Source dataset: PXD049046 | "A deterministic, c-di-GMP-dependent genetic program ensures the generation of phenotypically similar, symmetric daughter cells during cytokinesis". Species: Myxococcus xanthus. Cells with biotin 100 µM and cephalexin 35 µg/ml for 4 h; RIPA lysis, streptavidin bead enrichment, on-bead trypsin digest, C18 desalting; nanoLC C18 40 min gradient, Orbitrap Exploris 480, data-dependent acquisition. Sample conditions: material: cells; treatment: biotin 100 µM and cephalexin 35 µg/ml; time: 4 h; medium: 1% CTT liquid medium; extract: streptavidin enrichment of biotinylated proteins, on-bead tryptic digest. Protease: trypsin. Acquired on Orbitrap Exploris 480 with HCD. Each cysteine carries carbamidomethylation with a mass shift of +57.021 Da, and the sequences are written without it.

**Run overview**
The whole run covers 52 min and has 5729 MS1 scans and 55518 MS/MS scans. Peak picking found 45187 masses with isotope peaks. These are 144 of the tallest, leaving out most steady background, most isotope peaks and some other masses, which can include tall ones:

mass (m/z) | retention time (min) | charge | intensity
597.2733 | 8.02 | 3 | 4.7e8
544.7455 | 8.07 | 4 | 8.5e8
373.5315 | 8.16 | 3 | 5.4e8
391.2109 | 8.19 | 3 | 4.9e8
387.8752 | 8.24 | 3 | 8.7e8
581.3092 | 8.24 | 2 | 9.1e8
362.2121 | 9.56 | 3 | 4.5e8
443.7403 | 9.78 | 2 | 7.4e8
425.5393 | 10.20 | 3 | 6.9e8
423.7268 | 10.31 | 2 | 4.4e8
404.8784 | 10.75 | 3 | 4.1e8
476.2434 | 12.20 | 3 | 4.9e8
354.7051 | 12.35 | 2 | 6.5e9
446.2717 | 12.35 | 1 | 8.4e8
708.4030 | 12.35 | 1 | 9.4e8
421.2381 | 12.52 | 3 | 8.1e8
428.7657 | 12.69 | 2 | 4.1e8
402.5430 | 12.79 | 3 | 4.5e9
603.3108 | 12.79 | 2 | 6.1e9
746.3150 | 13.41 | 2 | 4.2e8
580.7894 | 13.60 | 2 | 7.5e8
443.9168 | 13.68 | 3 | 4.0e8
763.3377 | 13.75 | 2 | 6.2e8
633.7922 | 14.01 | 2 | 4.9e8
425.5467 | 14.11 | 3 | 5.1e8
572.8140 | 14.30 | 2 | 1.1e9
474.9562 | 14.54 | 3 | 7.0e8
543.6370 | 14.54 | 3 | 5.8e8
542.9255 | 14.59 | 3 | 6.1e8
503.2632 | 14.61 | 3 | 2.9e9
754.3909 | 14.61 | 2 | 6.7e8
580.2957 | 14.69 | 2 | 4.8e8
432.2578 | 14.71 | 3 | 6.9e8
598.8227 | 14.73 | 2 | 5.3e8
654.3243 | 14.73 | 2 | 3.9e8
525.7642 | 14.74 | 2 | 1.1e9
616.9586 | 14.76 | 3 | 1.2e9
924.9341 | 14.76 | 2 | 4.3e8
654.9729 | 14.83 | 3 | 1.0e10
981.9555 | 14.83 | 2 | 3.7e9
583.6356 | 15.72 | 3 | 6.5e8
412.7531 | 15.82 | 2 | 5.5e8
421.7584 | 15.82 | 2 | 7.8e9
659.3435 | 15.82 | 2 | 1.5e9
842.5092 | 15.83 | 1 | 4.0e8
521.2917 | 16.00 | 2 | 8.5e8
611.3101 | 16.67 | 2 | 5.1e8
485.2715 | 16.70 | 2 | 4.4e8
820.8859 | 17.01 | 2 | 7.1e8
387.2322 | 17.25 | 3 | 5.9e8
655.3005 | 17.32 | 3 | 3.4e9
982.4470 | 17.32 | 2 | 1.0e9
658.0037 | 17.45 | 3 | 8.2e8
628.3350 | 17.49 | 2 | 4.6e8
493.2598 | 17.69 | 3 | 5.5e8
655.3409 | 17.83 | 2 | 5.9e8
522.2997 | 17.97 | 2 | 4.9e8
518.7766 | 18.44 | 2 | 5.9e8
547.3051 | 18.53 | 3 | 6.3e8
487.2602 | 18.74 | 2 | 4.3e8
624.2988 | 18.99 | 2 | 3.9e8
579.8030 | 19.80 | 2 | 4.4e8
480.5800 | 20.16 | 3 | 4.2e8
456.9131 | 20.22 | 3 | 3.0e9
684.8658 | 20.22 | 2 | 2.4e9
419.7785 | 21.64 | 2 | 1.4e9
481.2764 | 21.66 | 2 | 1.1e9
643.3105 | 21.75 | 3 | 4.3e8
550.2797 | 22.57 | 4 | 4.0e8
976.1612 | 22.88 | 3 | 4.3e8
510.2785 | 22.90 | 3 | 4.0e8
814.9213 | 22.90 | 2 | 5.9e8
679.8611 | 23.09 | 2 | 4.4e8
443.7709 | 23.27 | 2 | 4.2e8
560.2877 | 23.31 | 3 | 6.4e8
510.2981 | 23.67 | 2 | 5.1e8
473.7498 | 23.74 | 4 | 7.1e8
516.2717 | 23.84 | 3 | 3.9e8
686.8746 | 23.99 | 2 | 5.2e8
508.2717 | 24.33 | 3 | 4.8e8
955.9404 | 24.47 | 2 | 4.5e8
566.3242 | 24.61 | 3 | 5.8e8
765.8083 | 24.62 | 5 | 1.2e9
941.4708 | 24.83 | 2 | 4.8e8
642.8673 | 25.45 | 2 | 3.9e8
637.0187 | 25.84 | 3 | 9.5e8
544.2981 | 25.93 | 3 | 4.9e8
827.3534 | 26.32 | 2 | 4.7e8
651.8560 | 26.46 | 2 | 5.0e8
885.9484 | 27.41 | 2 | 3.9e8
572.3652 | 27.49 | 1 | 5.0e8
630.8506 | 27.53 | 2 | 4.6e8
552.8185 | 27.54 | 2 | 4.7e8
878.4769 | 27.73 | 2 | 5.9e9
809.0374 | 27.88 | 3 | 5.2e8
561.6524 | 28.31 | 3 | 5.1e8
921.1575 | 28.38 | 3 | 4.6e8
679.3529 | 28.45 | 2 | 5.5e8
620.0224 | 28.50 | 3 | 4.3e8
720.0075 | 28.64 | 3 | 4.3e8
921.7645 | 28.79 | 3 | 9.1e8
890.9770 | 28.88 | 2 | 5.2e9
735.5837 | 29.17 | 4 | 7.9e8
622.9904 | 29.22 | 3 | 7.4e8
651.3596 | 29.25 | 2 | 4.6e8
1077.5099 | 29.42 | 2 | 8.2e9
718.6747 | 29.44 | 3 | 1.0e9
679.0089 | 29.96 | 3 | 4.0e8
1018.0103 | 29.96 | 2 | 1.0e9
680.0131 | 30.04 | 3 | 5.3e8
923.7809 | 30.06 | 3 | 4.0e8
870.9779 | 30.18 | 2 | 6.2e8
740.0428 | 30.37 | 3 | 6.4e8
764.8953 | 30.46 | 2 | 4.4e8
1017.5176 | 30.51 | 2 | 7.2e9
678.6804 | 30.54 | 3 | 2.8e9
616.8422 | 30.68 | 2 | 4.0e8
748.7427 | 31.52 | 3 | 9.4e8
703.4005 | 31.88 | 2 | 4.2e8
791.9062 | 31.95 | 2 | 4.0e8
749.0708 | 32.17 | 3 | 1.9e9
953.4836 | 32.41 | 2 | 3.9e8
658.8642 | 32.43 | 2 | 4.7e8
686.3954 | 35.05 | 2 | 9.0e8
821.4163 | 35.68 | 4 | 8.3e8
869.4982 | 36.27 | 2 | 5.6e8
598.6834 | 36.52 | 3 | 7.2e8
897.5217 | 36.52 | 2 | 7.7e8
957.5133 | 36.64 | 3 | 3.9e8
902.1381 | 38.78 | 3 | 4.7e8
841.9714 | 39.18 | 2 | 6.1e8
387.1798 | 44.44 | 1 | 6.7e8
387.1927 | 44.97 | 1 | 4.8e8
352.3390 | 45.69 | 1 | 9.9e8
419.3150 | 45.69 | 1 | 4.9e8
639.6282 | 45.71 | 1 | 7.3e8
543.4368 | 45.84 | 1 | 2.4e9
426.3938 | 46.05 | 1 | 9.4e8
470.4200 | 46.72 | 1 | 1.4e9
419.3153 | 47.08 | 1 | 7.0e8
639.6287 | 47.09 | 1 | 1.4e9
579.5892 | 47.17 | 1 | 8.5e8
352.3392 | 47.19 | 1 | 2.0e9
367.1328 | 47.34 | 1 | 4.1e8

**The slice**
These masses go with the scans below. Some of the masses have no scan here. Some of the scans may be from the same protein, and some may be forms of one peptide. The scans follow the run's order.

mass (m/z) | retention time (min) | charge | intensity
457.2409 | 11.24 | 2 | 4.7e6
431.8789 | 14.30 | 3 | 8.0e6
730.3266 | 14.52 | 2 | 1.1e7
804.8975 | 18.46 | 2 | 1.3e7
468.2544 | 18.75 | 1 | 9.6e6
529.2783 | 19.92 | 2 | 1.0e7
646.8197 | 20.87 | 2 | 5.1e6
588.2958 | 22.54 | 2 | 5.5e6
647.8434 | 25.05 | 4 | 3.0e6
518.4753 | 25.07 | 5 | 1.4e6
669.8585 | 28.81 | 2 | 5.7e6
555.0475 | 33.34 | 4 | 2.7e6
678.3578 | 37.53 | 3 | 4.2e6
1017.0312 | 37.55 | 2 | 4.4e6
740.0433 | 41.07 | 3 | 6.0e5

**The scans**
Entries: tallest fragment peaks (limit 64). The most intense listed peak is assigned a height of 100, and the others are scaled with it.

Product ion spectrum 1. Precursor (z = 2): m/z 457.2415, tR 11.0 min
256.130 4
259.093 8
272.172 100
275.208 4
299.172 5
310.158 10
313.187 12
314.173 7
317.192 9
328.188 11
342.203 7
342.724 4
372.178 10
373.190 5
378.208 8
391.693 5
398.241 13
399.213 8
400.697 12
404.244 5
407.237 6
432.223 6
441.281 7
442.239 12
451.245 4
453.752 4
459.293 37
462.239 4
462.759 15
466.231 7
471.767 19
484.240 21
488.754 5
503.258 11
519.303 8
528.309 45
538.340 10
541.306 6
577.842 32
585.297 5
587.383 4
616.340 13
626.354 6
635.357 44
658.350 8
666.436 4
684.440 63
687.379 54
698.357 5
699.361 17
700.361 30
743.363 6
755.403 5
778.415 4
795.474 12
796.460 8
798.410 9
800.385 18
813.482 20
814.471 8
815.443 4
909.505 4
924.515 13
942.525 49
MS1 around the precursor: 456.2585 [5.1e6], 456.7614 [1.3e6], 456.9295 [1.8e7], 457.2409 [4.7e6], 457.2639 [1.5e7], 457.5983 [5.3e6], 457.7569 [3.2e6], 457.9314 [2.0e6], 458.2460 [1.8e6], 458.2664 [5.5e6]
Peak annotations:
* 272.172 = y2
* 658.350 = y6
* 755.403 = y7
* 378.208 = y7++
* 256.130 = b3
Peptide candidates:
1) TGPGTLDPR (good)
Source protein: Peptidase, S9B (Dipeptidyl peptidase IV) subfamily (MXAN_6038, Q1CZK0)
Probably mixed in: VDVIEEPKPSKK, charge 3, m/z 456.93; its peaks: y2 275.208, b3 314.173, y4 459.293, y6 684.440, y7 813.482, y8 942.525

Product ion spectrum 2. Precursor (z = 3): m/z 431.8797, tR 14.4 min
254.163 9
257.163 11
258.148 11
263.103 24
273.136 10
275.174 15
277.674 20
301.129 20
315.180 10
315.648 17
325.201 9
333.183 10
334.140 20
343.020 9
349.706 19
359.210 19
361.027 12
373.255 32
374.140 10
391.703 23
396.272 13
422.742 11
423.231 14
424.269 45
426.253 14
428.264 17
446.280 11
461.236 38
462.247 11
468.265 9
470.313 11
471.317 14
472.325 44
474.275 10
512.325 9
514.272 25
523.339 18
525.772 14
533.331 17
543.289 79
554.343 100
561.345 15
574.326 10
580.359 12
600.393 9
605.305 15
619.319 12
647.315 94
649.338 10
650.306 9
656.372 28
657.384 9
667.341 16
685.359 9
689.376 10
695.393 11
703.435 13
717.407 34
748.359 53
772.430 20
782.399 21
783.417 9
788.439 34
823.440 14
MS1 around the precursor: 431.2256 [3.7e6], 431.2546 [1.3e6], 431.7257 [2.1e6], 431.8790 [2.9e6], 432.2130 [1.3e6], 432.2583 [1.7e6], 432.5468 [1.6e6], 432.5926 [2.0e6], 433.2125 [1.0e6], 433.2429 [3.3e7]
Peak annotations:
* 554.343 = y5
* 277.674 = y5++
* 717.407 = y6
* 359.210 = y6++
* 788.439 = y7
* 468.265 = y8++
* 525.772 = y9++
* 647.315 = p++
Peptide candidates:
1) GGEDFAYPRPGK (good)
Source protein: Peptidase, S9B (Dipeptidyl peptidase IV) subfamily (MXAN_6038, Q1CZK0)
Probably mixed in: RPAVVGDQVVVR, charge 3, m/z 432.26; its peaks: b2 254.163, b3 325.201, y3 373.255, b4 424.269, y4 472.325, b5 523.339, b6 580.359, y7 772.430, b8 823.440

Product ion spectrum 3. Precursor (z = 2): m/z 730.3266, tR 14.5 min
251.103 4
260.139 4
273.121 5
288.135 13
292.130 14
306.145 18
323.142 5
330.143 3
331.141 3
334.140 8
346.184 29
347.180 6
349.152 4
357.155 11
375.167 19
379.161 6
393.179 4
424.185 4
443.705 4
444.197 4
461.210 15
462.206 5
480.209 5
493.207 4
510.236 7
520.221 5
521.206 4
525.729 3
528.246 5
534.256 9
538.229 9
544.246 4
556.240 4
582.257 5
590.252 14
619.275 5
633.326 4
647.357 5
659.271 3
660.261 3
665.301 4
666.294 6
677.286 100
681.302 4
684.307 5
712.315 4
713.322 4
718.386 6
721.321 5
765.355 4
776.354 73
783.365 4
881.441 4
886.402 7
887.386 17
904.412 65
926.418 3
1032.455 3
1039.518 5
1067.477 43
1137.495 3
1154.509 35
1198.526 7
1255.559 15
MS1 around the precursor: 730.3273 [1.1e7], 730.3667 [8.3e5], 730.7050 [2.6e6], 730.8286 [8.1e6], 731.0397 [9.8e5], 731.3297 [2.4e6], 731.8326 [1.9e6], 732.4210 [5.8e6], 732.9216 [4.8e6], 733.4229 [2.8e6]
Peak annotations:
* 346.184 = y3
* 461.210 = y4
* 590.252 = y5
* 677.286 = y6
* 776.354 = y7
* 904.412 = y8
* 1067.477 = y9
* 1154.509 = y10
* 1255.559 = y11
* 306.145 = b3
* 393.179 = b4
* 556.240 = b5
* 783.365 = b7
* 659.271 = y6-H2O
* 660.261 = y6-NH3
* 330.143 = y6-H2O++
* 886.402 = y8-H2O
* 887.386 = y8-NH3
* 443.705 = y8-H2O++
* 444.197 = y8-NH3++
* 525.729 = y9-NH3++
* 619.275 = y11-H2O++
* 288.135 = b3-H2O
* 375.167 = b4-H2O
* 538.229 = b5-H2O
* 666.294 = b6-H2O
* 765.355 = b7-H2O
* 528.246 = a5
* 721.321 = p-H2O++
* 251.103 = internal-SY
* 292.130 = internal-YQ
* 379.161 = internal-SYQ
* 480.209 = internal-TSYQ
Peptide candidates:
1) GFTSYQVSEDGNR (firm)
Source protein: Peptidase, S9B (Dipeptidyl peptidase IV) subfamily (MXAN_6038, Q1CZK0)

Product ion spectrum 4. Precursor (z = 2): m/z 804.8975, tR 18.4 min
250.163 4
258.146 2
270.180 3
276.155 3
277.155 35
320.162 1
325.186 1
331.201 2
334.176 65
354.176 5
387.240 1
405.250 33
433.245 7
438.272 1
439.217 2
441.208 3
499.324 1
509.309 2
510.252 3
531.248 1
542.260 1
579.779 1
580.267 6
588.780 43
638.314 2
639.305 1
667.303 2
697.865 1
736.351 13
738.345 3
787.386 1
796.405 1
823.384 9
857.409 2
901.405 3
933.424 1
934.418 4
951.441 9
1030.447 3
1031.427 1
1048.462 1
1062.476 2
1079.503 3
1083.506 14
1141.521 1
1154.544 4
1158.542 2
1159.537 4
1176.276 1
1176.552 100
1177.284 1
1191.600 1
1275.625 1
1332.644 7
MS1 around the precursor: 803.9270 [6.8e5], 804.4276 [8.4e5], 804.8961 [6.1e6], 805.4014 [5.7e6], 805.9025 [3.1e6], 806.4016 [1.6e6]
Peak annotations:
* 276.155 = y2
* 439.217 = y3
* 510.252 = y4
* 736.351 = y6
* 823.384 = y7
* 951.441 = y8
* 1079.503 = y9
* 1176.552 = y10
* 588.780 = y10++
* 1275.625 = y11
* 638.314 = y11++
* 1332.644 = y12
* 277.155 = b2
* 334.176 = b3
* 433.245 = b4
* 258.146 = y2-H2O
* 933.424 = y8-H2O
* 934.418 = y8-NH3
* 1062.476 = y9-NH3
* 531.248 = y9-H2O++
* 1158.542 = y10-H2O
* 1159.537 = y10-NH3
* 579.779 = y10-H2O++
* 580.267 = y10-NH3++
* 405.250 = a4
* 270.180 = internal-LGV
* 325.186 = internal-VPQ
* 354.176 = internal-PQQ
* 441.208 = internal-PQQS
* 667.303 = internal-PQQSPE
Peptide candidates:
1) YLGVPQQSPEAYEK (firm)
Source protein: Peptidase, S9B (Dipeptidyl peptidase IV) subfamily (MXAN_6038, Q1CZK0)

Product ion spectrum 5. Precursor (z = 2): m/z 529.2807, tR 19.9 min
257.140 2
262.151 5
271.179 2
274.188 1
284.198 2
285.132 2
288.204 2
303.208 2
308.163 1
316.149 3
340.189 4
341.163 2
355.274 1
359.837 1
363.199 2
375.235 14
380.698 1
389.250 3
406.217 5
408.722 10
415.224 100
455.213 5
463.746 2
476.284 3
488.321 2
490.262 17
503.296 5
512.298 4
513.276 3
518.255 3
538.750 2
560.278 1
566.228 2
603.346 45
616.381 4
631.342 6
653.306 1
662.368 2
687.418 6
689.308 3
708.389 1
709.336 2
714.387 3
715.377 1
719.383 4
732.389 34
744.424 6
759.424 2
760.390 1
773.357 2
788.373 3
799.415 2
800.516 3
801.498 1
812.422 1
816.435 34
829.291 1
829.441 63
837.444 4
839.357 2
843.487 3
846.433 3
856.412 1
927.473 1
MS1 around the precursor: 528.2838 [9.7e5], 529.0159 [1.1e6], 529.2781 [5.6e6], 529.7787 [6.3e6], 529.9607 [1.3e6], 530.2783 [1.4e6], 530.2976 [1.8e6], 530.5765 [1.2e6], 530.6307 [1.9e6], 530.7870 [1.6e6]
Peak annotations:
* 262.151 = y2
* 375.235 = y3
* 490.262 = y4
* 603.346 = y5
* 732.389 = y6
* 829.441 = y7
* 415.224 = y7++
* 455.213 = b4
* 812.422 = y7-NH3
* 406.217 = y7-H2O++
* 308.163 = b3-H2O
* 316.149 = internal-DLS
* 340.189 = internal-PEI
Peptide candidates:
1) EVPEIDLSR (tentative)
2) EVPELDLSR (tentative)
These differ only by I and L, which have the same mass.
Source protein: Peptidase, S9B (Dipeptidyl peptidase IV) subfamily (MXAN_6038, Q1CZK0)
Probably mixed in: TTDKQDVLAINTIR, charge 3, m/z 529.96; its peaks: y2 288.204, y3 389.250, y4 503.296, y5 616.381, y6 687.418, b6 689.308, b7 788.373

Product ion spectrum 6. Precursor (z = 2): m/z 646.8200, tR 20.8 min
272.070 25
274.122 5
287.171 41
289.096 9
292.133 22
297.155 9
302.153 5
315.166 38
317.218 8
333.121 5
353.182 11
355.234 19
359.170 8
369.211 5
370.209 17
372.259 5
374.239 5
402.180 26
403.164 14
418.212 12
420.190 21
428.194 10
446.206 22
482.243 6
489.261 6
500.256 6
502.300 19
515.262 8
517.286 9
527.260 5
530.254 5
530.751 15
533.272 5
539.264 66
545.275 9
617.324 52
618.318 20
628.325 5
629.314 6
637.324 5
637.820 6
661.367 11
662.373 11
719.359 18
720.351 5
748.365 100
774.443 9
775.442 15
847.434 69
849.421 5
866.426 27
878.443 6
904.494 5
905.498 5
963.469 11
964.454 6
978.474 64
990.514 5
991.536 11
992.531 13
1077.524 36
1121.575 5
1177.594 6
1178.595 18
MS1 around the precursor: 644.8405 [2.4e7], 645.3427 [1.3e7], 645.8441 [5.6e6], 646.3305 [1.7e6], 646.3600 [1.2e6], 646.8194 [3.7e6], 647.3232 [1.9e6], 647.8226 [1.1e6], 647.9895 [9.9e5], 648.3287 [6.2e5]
Peak annotations:
* 317.218 = y3
* 502.300 = y5
* 617.324 = y6
* 748.365 = y7
* 847.434 = y8
* 978.474 = y9
* 315.166 = b4
* 446.206 = b5
* 545.275 = b6
* 297.155 = b4-H2O
* 428.194 = b5-H2O
* 527.260 = b6-H2O
* 287.171 = a4
* 418.212 = a5
* 637.820 = p-H2O++
* 302.153 = internal-GLM
* 403.164 = internal-VMN[Deamidated]G
Peptide candidates:
1) SGGLMVMN[Deamidated]GQGLK (firm)
Source protein: Peptidase, S9B (Dipeptidyl peptidase IV) subfamily (MXAN_6038, Q1CZK0)

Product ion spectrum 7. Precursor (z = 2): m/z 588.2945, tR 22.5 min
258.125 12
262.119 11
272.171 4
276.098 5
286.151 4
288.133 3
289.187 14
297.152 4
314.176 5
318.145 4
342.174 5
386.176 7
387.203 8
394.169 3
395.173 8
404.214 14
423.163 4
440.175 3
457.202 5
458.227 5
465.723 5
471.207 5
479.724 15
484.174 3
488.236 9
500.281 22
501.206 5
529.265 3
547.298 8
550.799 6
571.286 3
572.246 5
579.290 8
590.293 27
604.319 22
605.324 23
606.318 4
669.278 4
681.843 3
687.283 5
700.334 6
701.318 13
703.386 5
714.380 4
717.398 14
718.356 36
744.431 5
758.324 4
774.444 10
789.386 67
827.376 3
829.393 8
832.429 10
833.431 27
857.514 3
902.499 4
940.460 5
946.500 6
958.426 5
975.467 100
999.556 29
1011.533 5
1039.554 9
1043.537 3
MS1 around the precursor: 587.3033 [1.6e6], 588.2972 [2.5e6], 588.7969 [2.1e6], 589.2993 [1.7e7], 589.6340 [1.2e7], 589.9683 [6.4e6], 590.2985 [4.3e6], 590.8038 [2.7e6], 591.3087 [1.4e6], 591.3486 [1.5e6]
Peak annotations:
* 289.187 = y3
* 404.214 = y4
* 590.293 = y5
* 718.356 = y6
* 789.386 = y7
* 975.467 = y8
* 488.236 = y8++
* 387.203 = b3
* 700.334 = y6-H2O
* 701.318 = y6-NH3
* 479.724 = y8-NH3++
* 529.265 = y9-NH3++
* 579.290 = p-H2O++
* 258.125 = internal-WA
* 501.206 = internal-AQWD
Peptide candidates:
1) TVWAQWDAAK (firm)
Source protein: Peptidase, S9B (Dipeptidyl peptidase IV) subfamily (MXAN_6038, Q1CZK0)
Probably mixed in: GGNLDLGPFQR, charge 2, m/z 587.31; its peaks: b4 342.174, b5 457.202, y4 547.298, y5 604.319, y7 832.429

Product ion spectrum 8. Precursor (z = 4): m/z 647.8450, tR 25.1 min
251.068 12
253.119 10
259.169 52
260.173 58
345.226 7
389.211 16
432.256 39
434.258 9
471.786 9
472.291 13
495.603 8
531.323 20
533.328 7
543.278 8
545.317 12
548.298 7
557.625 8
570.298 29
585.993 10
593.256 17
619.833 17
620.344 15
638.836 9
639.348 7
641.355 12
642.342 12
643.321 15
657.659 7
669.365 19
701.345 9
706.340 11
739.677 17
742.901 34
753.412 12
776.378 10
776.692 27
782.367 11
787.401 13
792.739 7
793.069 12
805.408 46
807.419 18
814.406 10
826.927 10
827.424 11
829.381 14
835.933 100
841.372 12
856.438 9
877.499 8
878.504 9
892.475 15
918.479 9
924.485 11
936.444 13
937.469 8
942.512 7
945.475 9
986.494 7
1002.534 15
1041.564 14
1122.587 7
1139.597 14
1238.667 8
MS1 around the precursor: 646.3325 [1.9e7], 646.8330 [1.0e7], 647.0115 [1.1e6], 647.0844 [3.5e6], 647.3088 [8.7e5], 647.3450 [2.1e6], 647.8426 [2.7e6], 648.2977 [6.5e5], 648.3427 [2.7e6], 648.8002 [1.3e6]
Peak annotations:
* 545.317 = y4
* 1002.534 = y8
* 1139.597 = y9
* 570.298 = y9++
* 1238.667 = y10
* 619.833 = y10++
* 669.365 = y11++
* 742.901 = y12++
* 495.603 = y12+++
* 807.419 = y13++
* 835.933 = y14++
* 557.625 = y14+++
* 892.475 = y15++
* 792.739 = y20+++
* 642.342 = b6
* 805.408 = b7
* 918.479 = b8
* 826.927 = y14-H2O++
* 827.424 = y14-NH3++
* 787.401 = b7-H2O
* 793.069 = y20+++ 13C
Peptide candidates:
1) VLKDEGYIGEFVVHEQTVQNKR (firm)
Source protein: Small ribosomal subunit protein uS8 (rpsH, Q1D761)

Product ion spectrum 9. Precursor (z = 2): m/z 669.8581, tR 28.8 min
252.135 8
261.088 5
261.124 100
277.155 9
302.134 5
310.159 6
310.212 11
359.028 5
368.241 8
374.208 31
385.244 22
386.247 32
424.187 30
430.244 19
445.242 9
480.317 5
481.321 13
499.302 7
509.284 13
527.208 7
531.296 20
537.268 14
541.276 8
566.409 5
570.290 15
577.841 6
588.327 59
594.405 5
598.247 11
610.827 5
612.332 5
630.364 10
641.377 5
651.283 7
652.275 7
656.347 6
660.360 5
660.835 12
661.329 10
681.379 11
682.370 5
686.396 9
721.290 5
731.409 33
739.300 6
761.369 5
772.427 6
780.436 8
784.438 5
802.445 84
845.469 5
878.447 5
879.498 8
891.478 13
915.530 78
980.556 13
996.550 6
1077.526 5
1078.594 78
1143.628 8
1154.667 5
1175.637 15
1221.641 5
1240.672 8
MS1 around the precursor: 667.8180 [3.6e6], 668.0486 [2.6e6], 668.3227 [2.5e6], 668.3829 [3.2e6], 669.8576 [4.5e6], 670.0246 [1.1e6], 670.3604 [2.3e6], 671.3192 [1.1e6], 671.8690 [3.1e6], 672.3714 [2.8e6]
Peak annotations:
* 430.244 = y3
* 531.296 = y4
* 630.364 = y5
* 731.409 = y6
* 802.445 = y7
* 915.530 = y8
* 1078.594 = y9
* 1175.637 = y10
* 588.327 = y10++
* 261.124 = b2
* 424.187 = b3
* 537.268 = b4
* 784.438 = y7-H2O
* 277.155 = internal-YL
* 374.208 = internal-PYL
* 385.244 = internal-LATV
* 445.242 = internal-PYLA
Peptide candidates:
1) YPYLATVTWPK (firm)
Source protein: Peptidase, S9B (Dipeptidyl peptidase IV) subfamily (MXAN_6038, Q1CZK0)

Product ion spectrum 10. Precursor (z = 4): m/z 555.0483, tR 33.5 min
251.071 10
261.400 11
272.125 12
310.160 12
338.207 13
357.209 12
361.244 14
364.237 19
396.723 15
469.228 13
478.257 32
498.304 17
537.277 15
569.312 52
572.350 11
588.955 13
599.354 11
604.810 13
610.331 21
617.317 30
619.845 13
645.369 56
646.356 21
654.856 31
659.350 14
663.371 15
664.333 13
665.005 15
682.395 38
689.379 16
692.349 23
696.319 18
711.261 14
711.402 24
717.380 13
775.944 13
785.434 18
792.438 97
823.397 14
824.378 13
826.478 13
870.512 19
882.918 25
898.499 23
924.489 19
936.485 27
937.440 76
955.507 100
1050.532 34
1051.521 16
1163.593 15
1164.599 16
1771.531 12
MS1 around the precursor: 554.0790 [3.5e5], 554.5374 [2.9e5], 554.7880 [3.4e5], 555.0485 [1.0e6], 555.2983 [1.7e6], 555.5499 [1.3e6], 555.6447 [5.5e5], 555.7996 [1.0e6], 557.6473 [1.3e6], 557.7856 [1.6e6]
Peak annotations:
* 361.244 = y3
* 498.304 = y4
* 645.369 = y5
* 792.438 = y6
* 396.723 = y6++
* 955.507 = y7
* 478.257 = y7++
* 882.918 = y15++
* 588.955 = y15+++
* 664.333 = y17+++
* 1163.593 = b11
* 1164.599 = b11 13C
Peptide candidates:
1) LLLIHGTADDNVYFFHTLK (good)
Source protein: Peptidase, S9B (Dipeptidyl peptidase IV) subfamily (MXAN_6038, Q1CZK0)

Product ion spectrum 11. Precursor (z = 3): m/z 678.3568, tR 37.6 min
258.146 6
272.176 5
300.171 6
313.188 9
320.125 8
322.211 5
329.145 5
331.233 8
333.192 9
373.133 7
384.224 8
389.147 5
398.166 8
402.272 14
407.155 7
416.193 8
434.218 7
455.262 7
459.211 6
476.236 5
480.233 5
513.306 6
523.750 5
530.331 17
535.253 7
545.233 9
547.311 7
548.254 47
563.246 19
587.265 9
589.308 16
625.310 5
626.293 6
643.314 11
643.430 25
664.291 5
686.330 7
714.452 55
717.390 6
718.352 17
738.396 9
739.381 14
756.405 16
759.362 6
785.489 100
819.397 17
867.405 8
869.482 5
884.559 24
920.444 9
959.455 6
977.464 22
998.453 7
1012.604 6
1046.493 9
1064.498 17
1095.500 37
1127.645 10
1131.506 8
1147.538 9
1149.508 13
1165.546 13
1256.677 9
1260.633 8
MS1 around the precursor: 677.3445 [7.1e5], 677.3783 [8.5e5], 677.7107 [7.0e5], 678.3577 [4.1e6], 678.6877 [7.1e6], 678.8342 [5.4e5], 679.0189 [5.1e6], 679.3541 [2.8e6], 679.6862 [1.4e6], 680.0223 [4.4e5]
Peak annotations:
* 331.233 = y3
* 402.272 = y4
* 530.331 = y5
* 322.211 = y6++
* 714.452 = y7
* 785.489 = y8
* 884.559 = y9
* 1012.604 = y10
* 1127.645 = y11
* 1256.677 = y12
* 320.125 = b3
* 407.155 = b4
* 563.246 = b6
* 664.291 = b7
* 1149.508 = b11
* 513.306 = y5-NH3
* 389.147 = b4-H2O
* 545.233 = b6-H2O
* 759.362 = b8-H2O
* 1131.506 = b11-H2O
* 535.253 = a6
* 258.146 = internal-GVT
* 313.188 = internal-ALQ
* 373.133 = internal-EDQ
* 384.224 = internal-AALQ
* 459.211 = internal-TLED
Peptide candidates:
1) GDFSGVTLEDQVAALQALAK (firm)
Source protein: Peptidase, S9B (Dipeptidyl peptidase IV) subfamily (MXAN_6038, Q1CZK0)
Probably mixed in: INTQWLLTSGTTEANAWK, charge 3, m/z 678.68; its peaks: y2 333.192, y5 589.308, y6 718.352, b6 756.405, y7 819.397, y8 920.444, y9 977.464, y10 1064.498, y11 1165.546

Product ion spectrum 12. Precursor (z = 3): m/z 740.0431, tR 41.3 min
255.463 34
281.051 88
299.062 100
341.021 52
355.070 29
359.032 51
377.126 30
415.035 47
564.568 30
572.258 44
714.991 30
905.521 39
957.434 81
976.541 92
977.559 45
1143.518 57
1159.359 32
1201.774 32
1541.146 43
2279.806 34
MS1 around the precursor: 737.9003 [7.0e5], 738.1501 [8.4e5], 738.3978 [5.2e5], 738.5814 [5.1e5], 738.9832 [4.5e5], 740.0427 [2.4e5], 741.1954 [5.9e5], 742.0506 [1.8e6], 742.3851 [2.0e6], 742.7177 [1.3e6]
Peak annotations:
* 905.521 = y8
* 976.541 = y9
* 957.434 = b9
* 1143.518 = b10
* 572.258 = b10++
Peptide candidates:
1) SMAAHLMSQWVADQGFLVVK (tentative)
Source protein: Peptidase, S9B (Dipeptidyl peptidase IV) subfamily (MXAN_6038, Q1CZK0), if the peptide is right

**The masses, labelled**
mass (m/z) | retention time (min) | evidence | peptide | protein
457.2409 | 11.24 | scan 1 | TGPGTLDPR | Peptidase, S9B (Dipeptidyl peptidase IV) subfamily (Q1CZK0)
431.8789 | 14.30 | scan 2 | GGEDFAYPRPGK | Peptidase, S9B (Dipeptidyl peptidase IV) subfamily (Q1CZK0)
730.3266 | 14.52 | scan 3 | GFTSYQVSEDGNR | Peptidase, S9B (Dipeptidyl peptidase IV) subfamily (Q1CZK0)
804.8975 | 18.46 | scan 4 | YLGVPQQSPEAYEK | Peptidase, S9B (Dipeptidyl peptidase IV) subfamily (Q1CZK0)
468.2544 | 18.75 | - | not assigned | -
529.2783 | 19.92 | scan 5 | EVPEIDLSR (I or L uncertain) | Peptidase, S9B (Dipeptidyl peptidase IV) subfamily (Q1CZK0)
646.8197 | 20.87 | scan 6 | SGGLMVMN[Deamidated]GQGLK | Peptidase, S9B (Dipeptidyl peptidase IV) subfamily (Q1CZK0)
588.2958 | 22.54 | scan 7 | TVWAQWDAAK | Peptidase, S9B (Dipeptidyl peptidase IV) subfamily (Q1CZK0)
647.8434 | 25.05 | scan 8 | VLKDEGYIGEFVVHEQTVQNKR | rpsH
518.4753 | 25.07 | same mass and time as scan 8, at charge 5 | VLKDEGYIGEFVVHEQTVQNKR | rpsH
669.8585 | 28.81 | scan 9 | YPYLATVTWPK | Peptidase, S9B (Dipeptidyl peptidase IV) subfamily (Q1CZK0)
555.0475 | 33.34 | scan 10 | LLLIHGTADDNVYFFHTLK | Peptidase, S9B (Dipeptidyl peptidase IV) subfamily (Q1CZK0)
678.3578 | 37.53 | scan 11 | GDFSGVTLEDQVAALQALAK | Peptidase, S9B (Dipeptidyl peptidase IV) subfamily (Q1CZK0)
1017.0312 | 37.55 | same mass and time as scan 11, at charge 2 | GDFSGVTLEDQVAALQALAK | Peptidase, S9B (Dipeptidyl peptidase IV) subfamily (Q1CZK0)
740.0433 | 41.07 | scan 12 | SMAAHLMSQWVADQGFLVVK (uncertain) | Peptidase, S9B (Dipeptidyl peptidase IV) subfamily (Q1CZK0), if the peptide is right

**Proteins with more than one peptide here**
- Scans 1, 2, 3, 4, 5, 6, 7, 9, 10 and 11: 10 peptides of Peptidase, S9B (Dipeptidyl peptidase IV) subfamily (MXAN_6038, Q1CZK0). These scans cover residues 121-133, 157-165, 254-265, 282-302, 442-454, 567-595, 642-655 and 671-689 of its 734 residues. Scan 12 may belong here too.